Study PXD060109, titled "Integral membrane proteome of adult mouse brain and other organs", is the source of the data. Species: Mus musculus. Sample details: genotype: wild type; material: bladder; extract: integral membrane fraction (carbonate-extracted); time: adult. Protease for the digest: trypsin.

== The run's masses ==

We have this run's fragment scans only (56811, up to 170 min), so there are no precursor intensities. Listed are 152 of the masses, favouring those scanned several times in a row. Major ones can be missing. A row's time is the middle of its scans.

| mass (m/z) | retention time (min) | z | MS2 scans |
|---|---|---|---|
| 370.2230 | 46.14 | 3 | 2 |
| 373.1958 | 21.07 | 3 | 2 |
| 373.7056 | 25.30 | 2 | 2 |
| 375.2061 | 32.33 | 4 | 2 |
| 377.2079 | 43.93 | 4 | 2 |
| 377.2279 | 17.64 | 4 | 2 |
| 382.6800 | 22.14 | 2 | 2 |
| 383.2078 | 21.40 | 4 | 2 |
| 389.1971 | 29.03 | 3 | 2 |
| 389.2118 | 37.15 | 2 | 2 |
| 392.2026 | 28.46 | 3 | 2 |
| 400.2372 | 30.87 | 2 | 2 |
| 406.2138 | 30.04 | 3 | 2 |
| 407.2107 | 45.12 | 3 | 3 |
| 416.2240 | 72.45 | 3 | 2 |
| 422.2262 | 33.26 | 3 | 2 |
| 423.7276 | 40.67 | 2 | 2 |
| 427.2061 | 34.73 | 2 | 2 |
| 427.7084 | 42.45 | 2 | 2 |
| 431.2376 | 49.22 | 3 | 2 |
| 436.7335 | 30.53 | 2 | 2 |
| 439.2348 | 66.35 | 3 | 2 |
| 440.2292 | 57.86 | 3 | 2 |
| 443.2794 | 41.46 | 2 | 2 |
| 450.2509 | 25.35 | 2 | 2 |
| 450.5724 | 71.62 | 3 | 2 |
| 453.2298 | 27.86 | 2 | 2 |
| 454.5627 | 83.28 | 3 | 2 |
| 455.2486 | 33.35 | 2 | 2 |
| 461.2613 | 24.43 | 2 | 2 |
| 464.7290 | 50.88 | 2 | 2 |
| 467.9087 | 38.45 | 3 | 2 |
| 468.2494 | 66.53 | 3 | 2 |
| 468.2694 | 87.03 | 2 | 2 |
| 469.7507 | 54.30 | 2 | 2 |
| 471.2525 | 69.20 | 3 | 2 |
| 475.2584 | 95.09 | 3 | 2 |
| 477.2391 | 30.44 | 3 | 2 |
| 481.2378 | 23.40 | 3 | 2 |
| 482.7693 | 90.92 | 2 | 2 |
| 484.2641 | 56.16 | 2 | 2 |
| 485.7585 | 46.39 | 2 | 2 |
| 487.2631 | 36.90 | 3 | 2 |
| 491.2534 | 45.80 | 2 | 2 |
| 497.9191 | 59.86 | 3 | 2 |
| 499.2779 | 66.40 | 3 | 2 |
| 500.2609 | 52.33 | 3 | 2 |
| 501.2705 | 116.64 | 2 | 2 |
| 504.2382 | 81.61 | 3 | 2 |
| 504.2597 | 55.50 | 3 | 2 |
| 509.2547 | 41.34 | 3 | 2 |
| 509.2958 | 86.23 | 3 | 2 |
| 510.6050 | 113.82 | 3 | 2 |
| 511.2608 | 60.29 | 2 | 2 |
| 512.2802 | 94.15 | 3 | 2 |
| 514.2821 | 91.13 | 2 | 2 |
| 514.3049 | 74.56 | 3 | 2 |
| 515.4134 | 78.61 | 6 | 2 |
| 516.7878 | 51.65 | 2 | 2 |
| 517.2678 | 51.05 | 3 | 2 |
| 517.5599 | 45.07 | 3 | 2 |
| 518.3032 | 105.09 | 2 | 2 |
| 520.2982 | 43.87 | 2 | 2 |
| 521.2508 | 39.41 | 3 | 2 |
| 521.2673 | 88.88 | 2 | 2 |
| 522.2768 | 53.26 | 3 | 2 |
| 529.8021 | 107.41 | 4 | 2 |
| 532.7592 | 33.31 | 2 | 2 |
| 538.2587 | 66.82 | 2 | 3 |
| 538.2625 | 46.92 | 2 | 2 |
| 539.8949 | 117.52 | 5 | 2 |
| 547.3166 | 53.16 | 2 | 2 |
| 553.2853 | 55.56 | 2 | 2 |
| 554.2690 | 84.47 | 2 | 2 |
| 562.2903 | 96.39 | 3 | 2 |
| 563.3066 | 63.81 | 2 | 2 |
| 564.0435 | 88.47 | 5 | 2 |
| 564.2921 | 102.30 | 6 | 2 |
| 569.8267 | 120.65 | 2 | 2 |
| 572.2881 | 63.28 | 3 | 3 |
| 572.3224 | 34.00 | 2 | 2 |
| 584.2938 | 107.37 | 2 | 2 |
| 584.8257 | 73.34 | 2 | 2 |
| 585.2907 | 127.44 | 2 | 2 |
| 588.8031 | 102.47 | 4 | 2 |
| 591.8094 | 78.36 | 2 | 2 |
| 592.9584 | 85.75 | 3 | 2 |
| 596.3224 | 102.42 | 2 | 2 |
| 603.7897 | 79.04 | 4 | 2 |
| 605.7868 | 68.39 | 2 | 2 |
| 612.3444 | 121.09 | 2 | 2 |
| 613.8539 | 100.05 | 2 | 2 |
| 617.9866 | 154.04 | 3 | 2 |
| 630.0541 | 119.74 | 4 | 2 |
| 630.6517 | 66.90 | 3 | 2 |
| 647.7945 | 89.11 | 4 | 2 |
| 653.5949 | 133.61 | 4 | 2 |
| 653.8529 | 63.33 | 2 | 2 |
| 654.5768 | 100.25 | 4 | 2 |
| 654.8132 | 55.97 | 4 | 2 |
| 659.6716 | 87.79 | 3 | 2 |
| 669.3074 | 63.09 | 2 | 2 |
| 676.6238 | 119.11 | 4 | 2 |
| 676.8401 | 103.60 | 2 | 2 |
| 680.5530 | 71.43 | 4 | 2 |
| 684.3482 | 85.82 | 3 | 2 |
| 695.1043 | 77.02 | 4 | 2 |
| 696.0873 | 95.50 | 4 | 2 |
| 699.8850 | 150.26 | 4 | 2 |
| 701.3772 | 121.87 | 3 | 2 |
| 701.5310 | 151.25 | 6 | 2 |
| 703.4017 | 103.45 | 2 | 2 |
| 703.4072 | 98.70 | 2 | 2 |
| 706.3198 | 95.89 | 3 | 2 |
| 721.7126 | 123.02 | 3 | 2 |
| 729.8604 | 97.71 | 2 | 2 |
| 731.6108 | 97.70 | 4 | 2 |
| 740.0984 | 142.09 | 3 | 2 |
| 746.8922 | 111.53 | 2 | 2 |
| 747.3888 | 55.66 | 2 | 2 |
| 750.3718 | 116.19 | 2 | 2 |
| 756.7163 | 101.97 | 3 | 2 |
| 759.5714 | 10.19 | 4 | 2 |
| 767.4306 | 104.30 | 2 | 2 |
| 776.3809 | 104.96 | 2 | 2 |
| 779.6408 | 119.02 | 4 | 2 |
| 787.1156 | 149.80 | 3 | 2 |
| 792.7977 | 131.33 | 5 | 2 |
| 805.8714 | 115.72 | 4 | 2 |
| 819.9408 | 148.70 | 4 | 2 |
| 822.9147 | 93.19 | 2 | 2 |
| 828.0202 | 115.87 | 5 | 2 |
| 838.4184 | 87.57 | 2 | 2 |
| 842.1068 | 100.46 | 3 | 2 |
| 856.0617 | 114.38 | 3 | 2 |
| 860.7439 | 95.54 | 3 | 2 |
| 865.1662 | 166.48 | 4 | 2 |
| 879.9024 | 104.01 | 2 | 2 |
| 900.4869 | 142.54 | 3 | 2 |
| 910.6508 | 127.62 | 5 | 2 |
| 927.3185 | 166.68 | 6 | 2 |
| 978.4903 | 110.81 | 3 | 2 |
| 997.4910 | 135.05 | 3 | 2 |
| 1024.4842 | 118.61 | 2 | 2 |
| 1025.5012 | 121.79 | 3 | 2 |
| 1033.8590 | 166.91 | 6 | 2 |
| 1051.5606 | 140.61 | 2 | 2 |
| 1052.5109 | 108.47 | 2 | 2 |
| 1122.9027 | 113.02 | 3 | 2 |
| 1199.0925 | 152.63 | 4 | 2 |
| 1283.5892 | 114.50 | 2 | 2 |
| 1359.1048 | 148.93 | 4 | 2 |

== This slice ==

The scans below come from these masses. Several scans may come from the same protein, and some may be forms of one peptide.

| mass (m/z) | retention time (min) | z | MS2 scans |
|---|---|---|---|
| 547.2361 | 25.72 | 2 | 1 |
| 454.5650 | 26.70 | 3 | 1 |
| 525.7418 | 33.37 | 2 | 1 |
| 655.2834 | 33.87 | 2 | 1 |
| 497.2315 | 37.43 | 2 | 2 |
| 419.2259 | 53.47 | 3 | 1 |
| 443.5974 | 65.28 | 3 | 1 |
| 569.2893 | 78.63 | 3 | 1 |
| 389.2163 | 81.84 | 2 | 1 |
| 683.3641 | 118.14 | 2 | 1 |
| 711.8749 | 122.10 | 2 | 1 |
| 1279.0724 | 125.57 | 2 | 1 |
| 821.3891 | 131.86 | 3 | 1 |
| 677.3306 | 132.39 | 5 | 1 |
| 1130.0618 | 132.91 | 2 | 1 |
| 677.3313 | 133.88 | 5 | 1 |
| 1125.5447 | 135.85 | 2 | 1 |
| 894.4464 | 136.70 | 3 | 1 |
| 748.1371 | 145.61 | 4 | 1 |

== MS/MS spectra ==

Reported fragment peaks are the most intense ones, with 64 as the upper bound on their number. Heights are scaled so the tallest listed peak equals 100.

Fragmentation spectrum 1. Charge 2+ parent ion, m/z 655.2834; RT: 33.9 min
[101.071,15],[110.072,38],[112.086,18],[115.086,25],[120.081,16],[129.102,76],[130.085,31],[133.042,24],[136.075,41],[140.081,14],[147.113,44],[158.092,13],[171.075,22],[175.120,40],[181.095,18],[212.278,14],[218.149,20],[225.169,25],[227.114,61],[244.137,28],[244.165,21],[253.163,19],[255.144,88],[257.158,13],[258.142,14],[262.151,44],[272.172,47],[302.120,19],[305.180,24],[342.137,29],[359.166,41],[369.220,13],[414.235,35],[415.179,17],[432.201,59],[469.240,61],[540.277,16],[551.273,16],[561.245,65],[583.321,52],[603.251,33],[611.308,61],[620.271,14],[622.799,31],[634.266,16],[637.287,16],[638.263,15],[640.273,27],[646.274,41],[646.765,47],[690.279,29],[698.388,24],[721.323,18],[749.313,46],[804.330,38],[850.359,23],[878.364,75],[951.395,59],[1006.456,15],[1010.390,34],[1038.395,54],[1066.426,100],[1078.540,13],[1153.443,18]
Best candidate: SRDFNEEC(+57.02)PR (confidence 99%)
Fragment ions:
- 175.120: y1
- 272.172: y2
- 432.201: y3
- 561.245: y4
- 690.279: y5
- 804.330: y6
- 951.395: y7
- 1066.426: y8
- 244.137: b2
- 359.166: b3
- 620.271: b5
- 749.313: b6
- 878.364: b7
- 1038.395: b8
- 158.092: y1-17
- 255.144: y2-17
- 415.179: y3-17
- 227.114: b2-17
- 342.137: b3-17
- 603.251: b5-17
- 721.323: a6
- 646.274: p-18^2
- 646.765: p-17^2
- 112.086: R-17 immonium
- 120.081: F immonium
- 133.042: C(cam) immonium

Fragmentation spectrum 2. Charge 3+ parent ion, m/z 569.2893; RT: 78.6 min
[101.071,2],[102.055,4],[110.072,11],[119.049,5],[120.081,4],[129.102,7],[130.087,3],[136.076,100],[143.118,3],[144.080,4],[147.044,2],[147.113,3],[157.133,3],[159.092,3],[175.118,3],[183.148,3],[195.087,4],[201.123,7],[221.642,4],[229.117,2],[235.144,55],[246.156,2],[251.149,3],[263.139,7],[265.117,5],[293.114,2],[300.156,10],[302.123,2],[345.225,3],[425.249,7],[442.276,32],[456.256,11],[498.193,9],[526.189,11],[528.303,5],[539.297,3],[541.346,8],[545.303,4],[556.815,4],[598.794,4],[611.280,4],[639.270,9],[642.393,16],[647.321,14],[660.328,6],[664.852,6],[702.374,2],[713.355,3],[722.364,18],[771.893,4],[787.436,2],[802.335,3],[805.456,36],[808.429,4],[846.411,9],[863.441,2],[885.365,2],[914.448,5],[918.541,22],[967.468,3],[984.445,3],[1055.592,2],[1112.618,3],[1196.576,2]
Best candidate: none found

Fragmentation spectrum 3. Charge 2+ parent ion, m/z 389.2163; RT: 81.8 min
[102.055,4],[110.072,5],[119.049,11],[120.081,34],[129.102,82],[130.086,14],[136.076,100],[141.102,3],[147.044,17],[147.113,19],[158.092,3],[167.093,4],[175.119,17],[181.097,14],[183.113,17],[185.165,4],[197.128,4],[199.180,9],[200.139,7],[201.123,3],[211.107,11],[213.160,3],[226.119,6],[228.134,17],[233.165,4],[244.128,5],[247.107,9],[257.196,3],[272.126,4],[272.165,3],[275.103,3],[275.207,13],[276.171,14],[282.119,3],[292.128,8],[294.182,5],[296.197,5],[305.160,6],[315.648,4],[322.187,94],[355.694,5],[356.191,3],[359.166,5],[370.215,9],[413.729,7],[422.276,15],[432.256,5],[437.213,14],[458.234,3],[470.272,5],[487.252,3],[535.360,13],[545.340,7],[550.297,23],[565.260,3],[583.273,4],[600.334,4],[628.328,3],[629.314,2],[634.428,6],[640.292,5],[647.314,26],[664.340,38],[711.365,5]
Best candidate: LGGQAGFK (confidence 90%)
Fragment ions:
- 147.113: y1
- 294.182: y2
- 550.297: y5
- 664.340: y7
- 228.134: b3
- 356.191: b4
- 129.102: y1-18
- 130.086: y1-17
- 276.171: y2-18
- 647.314: y7-17
- 200.139: a3
- 120.081: F immonium

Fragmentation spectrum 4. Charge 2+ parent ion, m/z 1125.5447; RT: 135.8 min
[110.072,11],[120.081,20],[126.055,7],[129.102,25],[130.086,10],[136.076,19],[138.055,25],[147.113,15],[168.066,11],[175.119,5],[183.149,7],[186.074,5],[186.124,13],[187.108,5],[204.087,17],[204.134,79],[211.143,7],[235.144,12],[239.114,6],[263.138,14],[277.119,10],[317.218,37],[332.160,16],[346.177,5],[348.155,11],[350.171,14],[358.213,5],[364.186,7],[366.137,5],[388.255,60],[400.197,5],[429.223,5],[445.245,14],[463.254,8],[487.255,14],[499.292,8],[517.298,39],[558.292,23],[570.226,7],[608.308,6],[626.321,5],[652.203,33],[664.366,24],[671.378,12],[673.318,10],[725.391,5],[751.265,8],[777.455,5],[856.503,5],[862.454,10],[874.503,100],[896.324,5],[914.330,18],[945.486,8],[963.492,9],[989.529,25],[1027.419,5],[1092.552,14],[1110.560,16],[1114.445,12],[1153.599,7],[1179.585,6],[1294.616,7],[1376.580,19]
Best candidate: VYSIYVHTFC(+47.98)DPLFEAIGK (confidence 90%)
Fragment ions:
- 147.113: y1
- 204.134: y2
- 317.218: y3
- 388.255: y4
- 517.298: y5
- 664.366: y6
- 777.455: y7
- 874.503: y8
- 989.529: y9
- 263.138: b2
- 350.171: b3
- 463.254: b4
- 626.321: b5
- 725.391: b6
- 963.492: b8
- 1110.560: b9
- 1376.580: b11
- 129.102: y1-18
- 130.086: y1-17
- 186.124: y2-18
- 187.108: y2-17
- 499.292: y5-18
- 332.160: b3-18
- 445.245: b4-18
- 608.308: b5-18
- 945.486: b8-18
- 1092.552: b9-18
- 235.144: a2
- 183.149: int. PL-28
- 211.143: int. PL
- 239.114: int. HT
- 277.119: int. FE
- 346.177: int. YSI-18
- 348.155: int. FEA
- 358.213: int. PLF
- 364.186: int. YSI
- 400.197: int. YVH
- 487.255: int. PLFE
- 558.292: int. PLFEA
- 671.378: int. PLFEAI
- 110.072: H immonium
- 120.081: F immonium
- 136.076: Y immonium

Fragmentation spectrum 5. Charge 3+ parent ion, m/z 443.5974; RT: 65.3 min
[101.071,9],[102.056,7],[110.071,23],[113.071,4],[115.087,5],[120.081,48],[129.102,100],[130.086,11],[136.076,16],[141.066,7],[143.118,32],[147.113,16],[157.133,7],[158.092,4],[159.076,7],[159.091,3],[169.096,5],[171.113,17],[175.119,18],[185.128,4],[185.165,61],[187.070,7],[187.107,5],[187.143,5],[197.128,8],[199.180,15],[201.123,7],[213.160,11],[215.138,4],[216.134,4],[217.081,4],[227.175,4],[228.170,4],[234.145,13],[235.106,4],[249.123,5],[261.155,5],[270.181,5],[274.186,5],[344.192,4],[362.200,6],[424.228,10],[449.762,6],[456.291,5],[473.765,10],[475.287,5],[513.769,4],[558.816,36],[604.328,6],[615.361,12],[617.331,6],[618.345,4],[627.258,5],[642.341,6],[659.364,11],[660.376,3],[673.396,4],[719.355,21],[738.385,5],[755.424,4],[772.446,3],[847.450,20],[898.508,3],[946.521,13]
Best candidate: VIGIVKDEIQSK (confidence 99%)
Fragment ions:
- 147.113: y1
- 234.145: y2
- 362.200: y3
- 475.287: y4
- 604.328: y5
- 719.355: y6
- 847.450: y7
- 424.228: y7^2
- 946.521: y8
- 473.765: y8^2
- 558.816: y10^2
- 615.361: y11^2
- 213.160: b2
- 270.181: b3
- 129.102: y1-18
- 130.086: y1-17
- 216.134: y2-18
- 344.192: y3-18
- 185.165: a2
- 101.071: Q immonium
- 102.056: E immonium

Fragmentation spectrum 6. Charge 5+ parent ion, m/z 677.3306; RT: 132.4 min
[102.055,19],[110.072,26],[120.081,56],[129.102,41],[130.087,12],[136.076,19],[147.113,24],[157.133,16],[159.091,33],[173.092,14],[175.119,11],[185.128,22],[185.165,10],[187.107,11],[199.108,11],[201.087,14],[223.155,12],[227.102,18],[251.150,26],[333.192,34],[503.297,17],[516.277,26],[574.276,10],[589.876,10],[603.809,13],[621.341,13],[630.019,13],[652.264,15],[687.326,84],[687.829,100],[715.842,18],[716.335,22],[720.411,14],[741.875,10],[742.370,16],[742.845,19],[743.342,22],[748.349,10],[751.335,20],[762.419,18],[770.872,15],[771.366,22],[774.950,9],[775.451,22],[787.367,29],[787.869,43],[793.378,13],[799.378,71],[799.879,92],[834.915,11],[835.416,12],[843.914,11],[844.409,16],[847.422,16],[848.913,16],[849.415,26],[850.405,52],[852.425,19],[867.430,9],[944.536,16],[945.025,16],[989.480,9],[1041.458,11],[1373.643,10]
Best candidate: HLNDD(+57.02)VVKIDFEDVIAEPEGTHSFDGIWK (confidence 35%) or HLND(+57.02)DVVKIDFEDVIAEPEGTHSFDGIWK (confidence 35%)
Positional isomers that this scan does not fully resolve.
Fragment ions, taking the likeliest candidate:
- 147.113: y1
- 333.192: y2
- 503.297: y4
- 852.425: y7
- 989.480: y8
- 574.276: y10^2
- 1373.643: y12
- 687.326: y12^2
- 787.367: y14^2
- 843.914: y15^2
- 251.150: b2
- 652.264: b5
- 751.335: b6
- 850.405: b7
- 603.809: b10^2
- 799.378: b13^2
- 848.913: b14^2
- 844.409: b22^3
- 129.102: y1-18
- 130.087: y1-17
- 742.845: y13-18^2
- 743.342: y13-17^2
- 223.155: a2
- 157.133: int. IA-28
- 173.092: int. AE-28
- 185.128: int. IA
- 199.108: int. EP-28
- 201.087: int. AE
- 227.102: int. EP
- 102.055: E immonium
- 110.072: H immonium
- 120.081: F immonium
- 159.091: W immonium
- 687.829: y12^2 iso1
- 787.869: y14^2 iso1
- 799.879: b13^2 iso1
- 849.415: b14^2 iso1

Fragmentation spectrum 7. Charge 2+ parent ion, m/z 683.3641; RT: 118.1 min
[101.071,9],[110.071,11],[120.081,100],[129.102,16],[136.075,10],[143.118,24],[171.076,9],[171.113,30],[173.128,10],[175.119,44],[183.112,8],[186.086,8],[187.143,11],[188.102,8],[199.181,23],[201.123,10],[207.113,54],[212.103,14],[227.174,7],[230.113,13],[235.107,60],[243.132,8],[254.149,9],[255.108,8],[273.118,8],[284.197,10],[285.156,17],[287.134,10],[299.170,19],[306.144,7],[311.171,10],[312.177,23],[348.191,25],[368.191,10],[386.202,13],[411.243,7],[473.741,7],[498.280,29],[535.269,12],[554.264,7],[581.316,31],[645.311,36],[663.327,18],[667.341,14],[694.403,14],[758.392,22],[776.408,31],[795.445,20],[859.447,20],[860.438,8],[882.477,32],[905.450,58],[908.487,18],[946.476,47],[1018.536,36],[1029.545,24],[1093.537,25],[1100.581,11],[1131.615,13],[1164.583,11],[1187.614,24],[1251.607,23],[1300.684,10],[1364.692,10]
Best candidate: SFLIEIQC(+57.02)ISR (confidence 99%)
Fragment ions:
- 175.119: y1
- 535.269: y4
- 663.327: y5
- 776.408: y6
- 905.450: y7
- 1018.536: y8
- 1131.615: y9
- 235.107: b2
- 348.191: b3
- 645.311: y5-18
- 758.392: y6-18
- 207.113: a2
- 101.071: Q immonium
- 120.081: F immonium
Further peaks fit a co-eluting peptide: LGNTQGIISAFSTIM(+15.99)SVHR, charge 3, m/z 683.36; its peaks: b2 171.113, b3 285.156, y2 312.177, b4 386.202, y3 411.243, y4 498.280, y7 859.447, y8 946.476, y10 1164.583, y11 1251.607, y12 1364.692

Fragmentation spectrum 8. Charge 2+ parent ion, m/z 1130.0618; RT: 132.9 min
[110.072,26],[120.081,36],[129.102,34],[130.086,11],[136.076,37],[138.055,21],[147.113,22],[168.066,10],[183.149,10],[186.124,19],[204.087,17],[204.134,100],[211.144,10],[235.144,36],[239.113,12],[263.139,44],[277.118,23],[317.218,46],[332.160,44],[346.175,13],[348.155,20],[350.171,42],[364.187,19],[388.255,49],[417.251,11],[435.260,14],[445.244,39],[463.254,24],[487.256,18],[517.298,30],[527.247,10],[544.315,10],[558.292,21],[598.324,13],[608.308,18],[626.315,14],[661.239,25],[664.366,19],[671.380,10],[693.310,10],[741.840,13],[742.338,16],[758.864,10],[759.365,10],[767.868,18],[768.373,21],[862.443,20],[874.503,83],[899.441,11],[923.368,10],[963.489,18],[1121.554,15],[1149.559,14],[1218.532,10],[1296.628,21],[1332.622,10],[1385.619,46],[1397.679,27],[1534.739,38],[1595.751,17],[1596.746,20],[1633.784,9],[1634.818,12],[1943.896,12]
Against scan 4, this peptide measures about 9.03 Da heavier. Shared peaks include scan 4's b8, y1, y2, y3, y4, y5, y6 and y8. Moved by the same mass: scan 4's b11 to 1385.619.
Best candidate: VYSIYVHTFC(+57.02)DPLFEAIGK (confidence 99%)
Fragment ions:
- 147.113: y1
- 204.134: y2
- 317.218: y3
- 388.255: y4
- 517.298: y5
- 664.366: y6
- 874.503: y8
- 1149.559: y10
- 1296.628: y11
- 1397.679: y12
- 1534.739: y13
- 767.868: y13^2
- 263.139: b2
- 350.171: b3
- 463.254: b4
- 626.315: b5
- 862.443: b7
- 963.489: b8
- 1385.619: b11
- 693.310: b11^2
- 741.840: b12^2
- 1595.751: b13
- 129.102: y1-18
- 130.086: y1-17
- 186.124: y2-18
- 758.864: y13-18^2
- 332.160: b3-18
- 445.244: b4-18
- 608.308: b5-18
- 235.144: a2
- 435.260: a4
- 598.324: a5
- 1121.554: p-17^2
- 183.149: int. PL-28
- 211.144: int. PL
- 239.113: int. HT
- 277.118: int. FE
- 346.175: int. YSI-18
- 348.155: int. FEA
- 364.187: int. YSI
- 487.256: int. PLFE
- 527.247: int. YSIY
- 558.292: int. PLFEA
- 671.380: int. PLFEAI
- 110.072: H immonium
- 120.081: F immonium
- 136.076: Y immonium
- 742.338: b12^2 iso1
- 759.365: y13-18^2 iso1
- 768.373: y13^2 iso1
- 1596.746: b13 iso1

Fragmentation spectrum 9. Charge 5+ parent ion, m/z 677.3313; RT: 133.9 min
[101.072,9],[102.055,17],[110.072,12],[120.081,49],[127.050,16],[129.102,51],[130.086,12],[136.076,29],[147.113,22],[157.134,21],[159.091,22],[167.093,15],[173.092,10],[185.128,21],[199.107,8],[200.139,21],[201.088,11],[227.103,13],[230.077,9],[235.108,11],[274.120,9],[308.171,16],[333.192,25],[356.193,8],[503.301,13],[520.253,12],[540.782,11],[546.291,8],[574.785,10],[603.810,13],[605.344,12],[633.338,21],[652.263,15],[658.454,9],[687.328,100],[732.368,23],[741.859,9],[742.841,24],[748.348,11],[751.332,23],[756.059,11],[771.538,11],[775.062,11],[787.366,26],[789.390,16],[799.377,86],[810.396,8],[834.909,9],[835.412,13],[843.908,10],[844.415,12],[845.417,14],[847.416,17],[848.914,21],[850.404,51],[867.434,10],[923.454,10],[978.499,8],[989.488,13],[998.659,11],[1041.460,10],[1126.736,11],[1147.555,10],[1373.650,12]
Best candidate: H(+57.02)LNDDVVKIDFEDVIAEPEGTHSFDGIWK (confidence 60%) or (+57.02)-HLNDDVVKIDFEDVIAEPEGTHSFDGIWK (confidence 10%)
Positional isomers that this scan does not fully resolve.
Fragment ions, taking the likeliest candidate:
- 147.113: y1
- 333.192: y2
- 503.301: y4
- 989.488: y8
- 1147.555: y10
- 1373.650: y12
- 687.328: y12^2
- 787.366: y14^2
- 843.908: y15^2
- 308.171: b2
- 652.263: b5
- 751.332: b6
- 850.404: b7
- 978.499: b8
- 546.291: b9^2
- 603.810: b10^2
- 741.859: b12^2
- 799.377: b13^2
- 848.914: b14^2
- 844.415: b22^3
- 129.102: y1-18
- 130.086: y1-17
- 742.841: y13-18^2
- 834.909: y15-18^2
- 167.093: a1
- 157.134: int. IA-28
- 173.092: int. AE-28
- 185.128: int. IA
- 199.107: int. EP-28
- 201.088: int. AE
- 227.103: int. EP
- 230.077: int. ND
- 235.108: int. SF
- 102.055: E immonium
- 110.072: H immonium
- 120.081: F immonium
- 159.091: W immonium
- 835.412: y15-18^2 iso1

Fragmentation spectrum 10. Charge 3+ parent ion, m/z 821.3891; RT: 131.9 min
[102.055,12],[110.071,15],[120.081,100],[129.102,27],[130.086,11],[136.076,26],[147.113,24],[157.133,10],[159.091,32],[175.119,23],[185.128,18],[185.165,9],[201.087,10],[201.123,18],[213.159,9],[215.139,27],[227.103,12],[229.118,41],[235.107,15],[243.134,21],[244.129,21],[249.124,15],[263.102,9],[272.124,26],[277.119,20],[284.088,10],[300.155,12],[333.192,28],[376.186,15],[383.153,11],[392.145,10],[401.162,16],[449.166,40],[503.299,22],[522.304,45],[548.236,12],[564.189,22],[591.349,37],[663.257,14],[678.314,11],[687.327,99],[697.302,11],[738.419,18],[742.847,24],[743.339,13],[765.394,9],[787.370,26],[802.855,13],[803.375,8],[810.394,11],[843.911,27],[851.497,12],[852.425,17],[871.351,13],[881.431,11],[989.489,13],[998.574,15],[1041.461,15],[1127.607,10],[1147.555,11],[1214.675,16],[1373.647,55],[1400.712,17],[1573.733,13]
Best candidate: IDFED(+57.02)VIAEPEGTHSFDGIWK (confidence 40%) or IDFE(+57.02)DVIAEPEGTHSFDGIWK (confidence 35%)
Positional isomers that this scan does not fully resolve.
Fragment ions, taking the likeliest candidate:
- 147.113: y1
- 333.192: y2
- 503.299: y4
- 765.394: y6
- 852.425: y7
- 989.489: y8
- 1147.555: y10
- 1373.647: y12
- 687.327: y12^2
- 1573.733: y14
- 787.370: y14^2
- 843.911: y15^2
- 229.118: b2
- 376.186: b3
- 129.102: y1-18
- 130.086: y1-17
- 742.847: y13-18^2
- 743.339: y13-17^2
- 201.123: a2
- 157.133: int. IA-28
- 185.128: int. IA
- 185.165: int. VI-28
- 201.087: int. AE
- 213.159: int. VI
- 227.103: int. EP
- 235.107: int. SF
- 244.129: int. D(+57.02)V-28
- 249.124: int. FE-28
- 263.102: int. DF
- 272.124: int. D(+57.02)V
- 277.119: int. FE
- 392.145: int. DFE
- 449.166: int. FED(+57.02)
- 548.236: int. FED(+57.02)V
- 102.055: E immonium
- 110.071: H immonium
- 120.081: F immonium
- 159.091: W immonium

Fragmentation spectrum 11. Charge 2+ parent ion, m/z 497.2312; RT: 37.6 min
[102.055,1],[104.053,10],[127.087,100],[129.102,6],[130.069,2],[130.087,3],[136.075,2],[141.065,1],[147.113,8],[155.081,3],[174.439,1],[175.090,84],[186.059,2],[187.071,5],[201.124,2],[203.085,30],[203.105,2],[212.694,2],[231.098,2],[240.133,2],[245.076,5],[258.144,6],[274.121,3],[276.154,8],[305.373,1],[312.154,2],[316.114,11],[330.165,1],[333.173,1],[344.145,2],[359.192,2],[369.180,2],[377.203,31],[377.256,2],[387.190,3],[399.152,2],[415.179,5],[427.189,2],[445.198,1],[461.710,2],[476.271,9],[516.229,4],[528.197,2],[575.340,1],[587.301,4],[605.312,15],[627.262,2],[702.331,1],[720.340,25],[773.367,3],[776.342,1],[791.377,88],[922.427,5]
Best candidate: AMADEVTEK (confidence 99%)
Fragment ions:
- 147.113: y1
- 276.154: y2
- 377.203: y3
- 476.271: y4
- 605.312: y5
- 720.340: y6
- 791.377: y7
- 461.710: y8^2
- 203.085: b2
- 274.121: b3
- 129.102: y1-18
- 130.087: y1-17
- 258.144: y2-18
- 359.192: y3-18
- 587.301: y5-18
- 702.331: y6-18
- 773.367: y7-18
- 387.190: y7-18^2
- 175.090: a2
- 187.071: int. AD
- 201.124: int. VT
- 231.098: int. TE
- 245.076: int. DE
- 312.154: int. EVT-18
- 316.114: int. ADE
- 330.165: int. EVT
- 344.145: int. DEV
- 415.179: int. ADEV
- 102.055: E immonium
- 104.053: M immonium

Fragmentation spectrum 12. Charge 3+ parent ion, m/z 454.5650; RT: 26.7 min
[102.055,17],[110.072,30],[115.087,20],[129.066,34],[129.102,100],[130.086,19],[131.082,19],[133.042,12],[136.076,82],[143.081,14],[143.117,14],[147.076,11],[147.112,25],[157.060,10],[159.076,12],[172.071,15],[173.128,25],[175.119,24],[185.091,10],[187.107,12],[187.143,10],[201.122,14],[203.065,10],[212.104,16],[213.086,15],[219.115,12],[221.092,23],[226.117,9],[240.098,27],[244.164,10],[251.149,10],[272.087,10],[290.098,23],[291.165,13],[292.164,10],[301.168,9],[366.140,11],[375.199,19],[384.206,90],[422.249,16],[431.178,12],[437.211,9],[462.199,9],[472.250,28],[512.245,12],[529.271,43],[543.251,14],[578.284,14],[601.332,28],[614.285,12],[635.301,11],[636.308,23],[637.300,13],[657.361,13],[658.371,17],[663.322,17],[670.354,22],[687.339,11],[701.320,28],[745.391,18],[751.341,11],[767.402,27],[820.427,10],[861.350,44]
Best candidate: EQGNIYK(+57.02)PNNK (confidence 35%)
Fragment ions:
- 147.112: y1
- 131.082: y2^2
- 375.199: y3
- 472.250: y4
- 657.361: y5
- 820.427: y6
- 129.102: y1-18
- 130.086: y1-17
- 240.098: b2-18
- 437.211: b7-17^2
- 102.055: a1
- 136.076: Y immonium

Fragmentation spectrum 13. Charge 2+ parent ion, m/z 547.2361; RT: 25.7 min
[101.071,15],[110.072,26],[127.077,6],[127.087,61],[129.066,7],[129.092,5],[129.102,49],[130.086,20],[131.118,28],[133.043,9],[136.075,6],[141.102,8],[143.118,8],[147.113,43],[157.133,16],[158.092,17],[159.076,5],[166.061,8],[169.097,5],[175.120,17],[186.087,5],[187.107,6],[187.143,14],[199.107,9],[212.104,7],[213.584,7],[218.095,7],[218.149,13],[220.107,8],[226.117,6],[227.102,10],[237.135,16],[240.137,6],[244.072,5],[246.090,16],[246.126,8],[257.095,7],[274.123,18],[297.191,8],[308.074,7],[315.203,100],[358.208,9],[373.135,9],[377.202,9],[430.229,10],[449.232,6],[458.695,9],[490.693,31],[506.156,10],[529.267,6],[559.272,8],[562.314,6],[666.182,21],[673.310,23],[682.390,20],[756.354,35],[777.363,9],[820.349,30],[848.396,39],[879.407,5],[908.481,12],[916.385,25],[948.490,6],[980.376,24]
Best candidate: IC(+57.02)M(+15.99)NEDPAK (confidence 99%)
Fragment ions:
- 147.113: y1
- 218.149: y2
- 315.203: y3
- 430.229: y4
- 559.272: y5
- 673.310: y6
- 820.349: y7
- 980.376: y8
- 490.693: y8^2
- 274.123: b2
- 129.102: y1-18
- 130.086: y1-17
- 297.191: y3-18
- 756.354: y7-64
- 916.385: y8-64
- 458.695: y8-64^2
- 246.126: a2
- 506.156: int. M(+15.99)NED
- 133.043: C(cam) immonium

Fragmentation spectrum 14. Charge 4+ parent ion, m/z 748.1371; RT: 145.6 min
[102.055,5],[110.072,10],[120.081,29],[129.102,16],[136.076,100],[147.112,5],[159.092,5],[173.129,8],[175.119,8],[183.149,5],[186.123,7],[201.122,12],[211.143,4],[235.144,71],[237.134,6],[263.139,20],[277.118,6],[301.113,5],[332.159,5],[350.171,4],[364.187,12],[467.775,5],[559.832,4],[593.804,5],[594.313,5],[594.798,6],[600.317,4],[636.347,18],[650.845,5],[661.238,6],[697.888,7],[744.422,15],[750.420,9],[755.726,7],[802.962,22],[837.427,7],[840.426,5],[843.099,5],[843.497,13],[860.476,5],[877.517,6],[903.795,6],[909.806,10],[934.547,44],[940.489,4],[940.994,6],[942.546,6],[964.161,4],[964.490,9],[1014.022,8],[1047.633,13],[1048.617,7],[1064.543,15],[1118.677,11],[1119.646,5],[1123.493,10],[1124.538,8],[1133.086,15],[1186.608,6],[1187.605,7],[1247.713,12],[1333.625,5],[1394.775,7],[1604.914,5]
Against scan 8, this peptide measures about 730.41 Da heavier. The peaks in common include scan 8's b2 and b3. Shifted by that mass: scan 8's y1 to 877.517 (y7 here), y2 to 934.547 (y8 here), y3 to 1047.633 (y9 here), y4 to 1118.677 (y10 here), y5 to 1247.713 (y11 here).
Best candidate: VYSIYVHTFC(+57.02)DPLFEAIGKIFSNIR (confidence 99%)
Fragment ions:
- 175.119: y1
- 636.347: y5
- 877.517: y7
- 934.547: y8
- 467.775: y8^2
- 1047.633: y9
- 1118.677: y10
- 559.832: y10^2
- 1247.713: y11
- 1394.775: y12
- 697.888: y12^2
- 1604.914: y14
- 802.962: y14^2
- 860.476: y15^2
- 940.489: y16^2
- 1014.022: y17^2
- 1064.543: y18^2
- 1133.086: y19^2
- 755.726: y19^3
- 843.099: y21^3
- 909.806: y23^3
- 964.161: y24^3
- 263.139: b2
- 350.171: b3
- 332.159: b3-18
- 235.144: a2
- 173.129: int. SI-28
- 183.149: int. PL-28
- 186.123: int. GK
- 201.122: int. SI
- 211.143: int. PL
- 237.134: int. VH
- 277.118: int. FE
- 364.187: int. YSI
- 102.055: E immonium
- 110.072: H immonium
- 120.081: F immonium
- 136.076: Y immonium
- 940.994: y16^2 iso1
- 964.490: y24^3 iso1

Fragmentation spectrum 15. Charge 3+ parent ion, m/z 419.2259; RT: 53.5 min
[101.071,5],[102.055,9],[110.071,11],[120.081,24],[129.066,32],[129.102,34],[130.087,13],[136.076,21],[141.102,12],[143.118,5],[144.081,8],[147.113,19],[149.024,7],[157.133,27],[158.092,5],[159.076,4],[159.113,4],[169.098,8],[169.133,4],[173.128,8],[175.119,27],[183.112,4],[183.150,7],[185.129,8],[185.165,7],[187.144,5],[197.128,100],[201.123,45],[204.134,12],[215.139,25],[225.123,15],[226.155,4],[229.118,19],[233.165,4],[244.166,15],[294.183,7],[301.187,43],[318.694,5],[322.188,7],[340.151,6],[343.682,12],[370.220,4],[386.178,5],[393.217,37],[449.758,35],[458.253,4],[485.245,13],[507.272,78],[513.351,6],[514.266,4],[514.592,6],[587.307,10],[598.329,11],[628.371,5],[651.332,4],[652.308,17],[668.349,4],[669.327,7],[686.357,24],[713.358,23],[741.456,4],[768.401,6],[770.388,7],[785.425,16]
Best candidate: EIDLVNRD(+57.02)PK (confidence 70%)
Fragment ions:
- 147.113: y1
- 244.166: y2
- 686.357: y5
- 343.682: y5^2
- 785.425: y6
- 393.217: y6^2
- 449.758: y7^2
- 507.272: y8^2
- 129.102: y1-18
- 130.087: y1-17
- 226.155: y2-18
- 668.349: y5-18
- 669.327: y5-17
- 768.401: y6-17
- 225.123: b2-18
- 340.151: b3-18
- 102.055: a1
- 215.139: a2
- 370.220: int. VNR

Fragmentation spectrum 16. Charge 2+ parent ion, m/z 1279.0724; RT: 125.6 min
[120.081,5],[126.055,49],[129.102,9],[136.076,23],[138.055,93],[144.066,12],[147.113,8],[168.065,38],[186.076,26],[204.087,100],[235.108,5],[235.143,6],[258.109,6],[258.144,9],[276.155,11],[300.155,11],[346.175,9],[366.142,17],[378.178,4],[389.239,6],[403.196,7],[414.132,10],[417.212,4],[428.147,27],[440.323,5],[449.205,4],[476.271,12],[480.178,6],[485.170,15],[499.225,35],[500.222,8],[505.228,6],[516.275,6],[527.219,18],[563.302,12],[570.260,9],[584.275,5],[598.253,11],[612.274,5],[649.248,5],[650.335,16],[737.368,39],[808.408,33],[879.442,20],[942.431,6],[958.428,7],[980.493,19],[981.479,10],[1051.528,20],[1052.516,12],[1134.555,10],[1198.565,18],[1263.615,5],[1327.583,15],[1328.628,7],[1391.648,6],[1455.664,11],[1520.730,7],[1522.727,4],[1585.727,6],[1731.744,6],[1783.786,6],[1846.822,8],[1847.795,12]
Best candidate: no reliable match

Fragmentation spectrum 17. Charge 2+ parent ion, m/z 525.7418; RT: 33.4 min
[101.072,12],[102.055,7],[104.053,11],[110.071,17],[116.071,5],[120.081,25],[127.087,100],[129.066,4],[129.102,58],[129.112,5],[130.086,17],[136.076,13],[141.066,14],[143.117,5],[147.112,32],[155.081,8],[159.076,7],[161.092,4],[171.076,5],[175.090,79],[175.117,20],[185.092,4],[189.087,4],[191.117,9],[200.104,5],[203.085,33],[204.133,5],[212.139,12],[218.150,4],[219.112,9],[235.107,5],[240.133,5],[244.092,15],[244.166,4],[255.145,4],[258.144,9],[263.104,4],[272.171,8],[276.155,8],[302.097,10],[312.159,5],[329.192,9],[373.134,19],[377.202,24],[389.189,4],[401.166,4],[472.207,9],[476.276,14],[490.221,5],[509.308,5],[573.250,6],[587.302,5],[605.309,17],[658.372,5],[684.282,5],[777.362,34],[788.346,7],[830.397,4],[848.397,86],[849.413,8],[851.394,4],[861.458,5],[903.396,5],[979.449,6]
Against scan 11, the neutral mass is about 57.02 Da heavier. Shared peaks include scan 11's b2, y1, y2, y3, y4 and y5. Moved by the same mass, divided by the ion's charge: scan 11's y6 to 777.362, y7 to 848.397, y8^2 to 490.221.
Best candidate: AMAD(+57.02)EVTEK (confidence 75%)
Fragment ions:
- 147.112: y1
- 276.155: y2
- 377.202: y3
- 476.276: y4
- 605.309: y5
- 777.362: y6
- 848.397: y7
- 490.221: y8^2
- 203.085: b2
- 129.102: y1-18
- 130.086: y1-17
- 258.144: y2-18
- 587.302: y5-18
- 175.090: a2
- 244.092: int. AD(+57.02)
- 302.097: int. D(+57.02)E
- 373.134: int. AD(+57.02)E
- 401.166: int. D(+57.02)EV
- 472.207: int. AD(+57.02)EV
- 102.055: E immonium
- 104.053: M immonium

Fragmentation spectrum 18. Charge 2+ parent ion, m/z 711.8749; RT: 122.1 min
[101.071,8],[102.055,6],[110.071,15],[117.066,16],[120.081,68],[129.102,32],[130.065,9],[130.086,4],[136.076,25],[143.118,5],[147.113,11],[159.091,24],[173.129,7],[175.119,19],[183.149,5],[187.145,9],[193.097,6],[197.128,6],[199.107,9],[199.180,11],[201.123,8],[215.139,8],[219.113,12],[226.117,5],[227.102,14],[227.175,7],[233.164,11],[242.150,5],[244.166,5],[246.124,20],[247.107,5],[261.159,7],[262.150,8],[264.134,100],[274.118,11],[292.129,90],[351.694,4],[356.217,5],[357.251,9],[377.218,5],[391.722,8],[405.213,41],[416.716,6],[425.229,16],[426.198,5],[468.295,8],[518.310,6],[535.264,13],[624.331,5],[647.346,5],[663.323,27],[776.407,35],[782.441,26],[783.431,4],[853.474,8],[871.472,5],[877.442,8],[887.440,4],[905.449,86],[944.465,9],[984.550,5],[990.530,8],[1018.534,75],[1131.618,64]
Against scan 7, this peptide measures about 57.02 Da heavier. Shared peaks include scan 7's y1, y4, y5, y6, y7, y8 and y9. Shifted by that mass: scan 7's b2 to 292.129, b3 to 405.213.
Best candidate: (+57.02)-SFLIEIQC(+57.02)ISR (confidence 65%)
Fragment ions:
- 175.119: y1
- 262.150: y2
- 535.264: y4
- 663.323: y5
- 776.407: y6
- 905.449: y7
- 1018.534: y8
- 1131.618: y9
- 292.129: b2
- 405.213: b3
- 887.440: y7-18
- 274.118: b2-18
- 117.066: a1
- 264.134: a2
- 377.218: a3
- 173.129: int. IS-28
- 199.180: int. LI-28
- 201.123: int. IS
- 227.175: int. LI
- 233.164: int. FL-28
- 242.150: int. IQ
- 261.159: int. FL
- 356.217: int. LIE
- 101.071: Q immonium
- 102.055: E immonium
- 120.081: F immonium

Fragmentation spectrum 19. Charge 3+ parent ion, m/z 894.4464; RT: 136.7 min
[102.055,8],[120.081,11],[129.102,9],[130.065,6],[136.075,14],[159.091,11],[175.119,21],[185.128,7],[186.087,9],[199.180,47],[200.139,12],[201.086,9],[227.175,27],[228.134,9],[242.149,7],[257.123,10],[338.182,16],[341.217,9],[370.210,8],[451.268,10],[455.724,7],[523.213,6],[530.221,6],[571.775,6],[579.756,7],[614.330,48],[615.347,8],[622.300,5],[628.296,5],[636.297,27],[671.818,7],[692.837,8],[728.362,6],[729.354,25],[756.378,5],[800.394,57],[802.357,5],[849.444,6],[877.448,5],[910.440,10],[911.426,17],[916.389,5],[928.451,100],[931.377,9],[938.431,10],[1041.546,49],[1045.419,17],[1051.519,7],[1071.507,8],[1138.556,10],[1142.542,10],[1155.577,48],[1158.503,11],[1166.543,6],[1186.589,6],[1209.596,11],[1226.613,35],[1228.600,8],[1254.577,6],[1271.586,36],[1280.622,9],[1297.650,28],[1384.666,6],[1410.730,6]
Best candidate: LLNN(+0.98)GDKWEAEIAANIQADYLYR (confidence 90%)
Fragment ions:
- 175.119: y1
- 338.182: y2
- 451.268: y3
- 614.330: y4
- 729.354: y5
- 800.394: y6
- 928.451: y7
- 1041.546: y8
- 1155.577: y9
- 1226.613: y10
- 1297.650: y11
- 1410.730: y12
- 227.175: b2
- 341.217: b3
- 628.296: b6
- 756.378: b7
- 1071.507: b9
- 1142.542: b10
- 571.775: b10^2
- 1271.586: b11
- 636.297: b11^2
- 1384.666: b12
- 692.837: b12^2
- 728.362: b13^2
- 877.448: b16^2
- 910.440: y7-18
- 911.426: y7-17
- 455.724: y7-18^2
- 1138.556: y9-17
- 1209.596: y10-17
- 1280.622: y11-17
- 1254.577: b11-17
- 199.180: a2
- 185.128: int. IA
- 186.087: int. AN
- 200.139: int. LN-28
- 201.086: int. EA
- 228.134: int. LN
- 242.149: int. IQ
- 257.123: int. AAN
- 370.210: int. IAAN
- 102.055: E immonium
- 136.075: Y immonium
- 159.091: W immonium

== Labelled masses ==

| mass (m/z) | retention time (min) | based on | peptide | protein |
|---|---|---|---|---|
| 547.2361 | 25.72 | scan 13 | IC(+57.02)M(+15.99)NEDPAK | Ilk |
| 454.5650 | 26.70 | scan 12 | EQGNIYK(+57.02)PNNK (only a guess) | Cav1, if the peptide is right |
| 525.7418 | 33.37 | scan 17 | AMAD(+57.02)EVTEK (uncertain) | Cav1, if the peptide is right |
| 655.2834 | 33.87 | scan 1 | SRDFNEEC(+57.02)PR | Ilk |
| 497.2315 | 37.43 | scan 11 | AMADEVTEK | Cav1 |
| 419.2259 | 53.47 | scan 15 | EIDLVNRD(+57.02)PK (uncertain) | Cav1 (or a close relative), if the peptide is right |
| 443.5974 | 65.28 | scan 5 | VIGIVKDEIQSK | Igtp |
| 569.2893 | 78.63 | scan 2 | unassigned | - |
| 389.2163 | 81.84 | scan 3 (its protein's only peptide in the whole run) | LGGQAGFK | Recql (rests on one peptide) |
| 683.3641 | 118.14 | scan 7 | SFLIEIQC(+57.02)ISR | Cav1 |
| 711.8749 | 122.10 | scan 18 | (+57.02)-SFLIEIQC(+57.02)ISR (uncertain) | Cav1, if the peptide is right |
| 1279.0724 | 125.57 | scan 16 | unassigned | - |
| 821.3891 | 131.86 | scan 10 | IDFED(+57.02)VIAEPEGTHSFDGIWK (only a guess) | Cav1, if the peptide is right |
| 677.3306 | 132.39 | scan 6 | HLNDD(+57.02)VVKIDFEDVIAEPEGTHSFDGIWK (only a guess) | Cav1, if the peptide is right |
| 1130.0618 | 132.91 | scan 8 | VYSIYVHTFC(+57.02)DPLFEAIGK | Cav1 |
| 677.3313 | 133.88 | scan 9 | H(+57.02)LNDDVVKIDFEDVIAEPEGTHSFDGIWK (uncertain) | Cav1, if the peptide is right |
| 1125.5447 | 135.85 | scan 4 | VYSIYVHTFC(+47.98)DPLFEAIGK | Cav1 |
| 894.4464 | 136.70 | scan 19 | LLNN(+0.98)GDKWEAEIAANIQADYLYR | Ndufs8 |
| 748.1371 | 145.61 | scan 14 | VYSIYVHTFC(+57.02)DPLFEAIGKIFSNIR | Cav1 |

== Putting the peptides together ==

- Scans 1 and 13: 2 peptides of Scaffold protein ILK (Ilk, O55222). These scans cover residues 232-241 and 427-435 of its 452 residues.
- Scans 4, 7, 8, 11 and 14: 4 peptides of Caveolin-1 (Cav1, P49817). These scans cover residues 31-39 and 136-171 of its 178 residues. Scans 6, 9, 10, 12, 15, 17 and 18 may belong here too.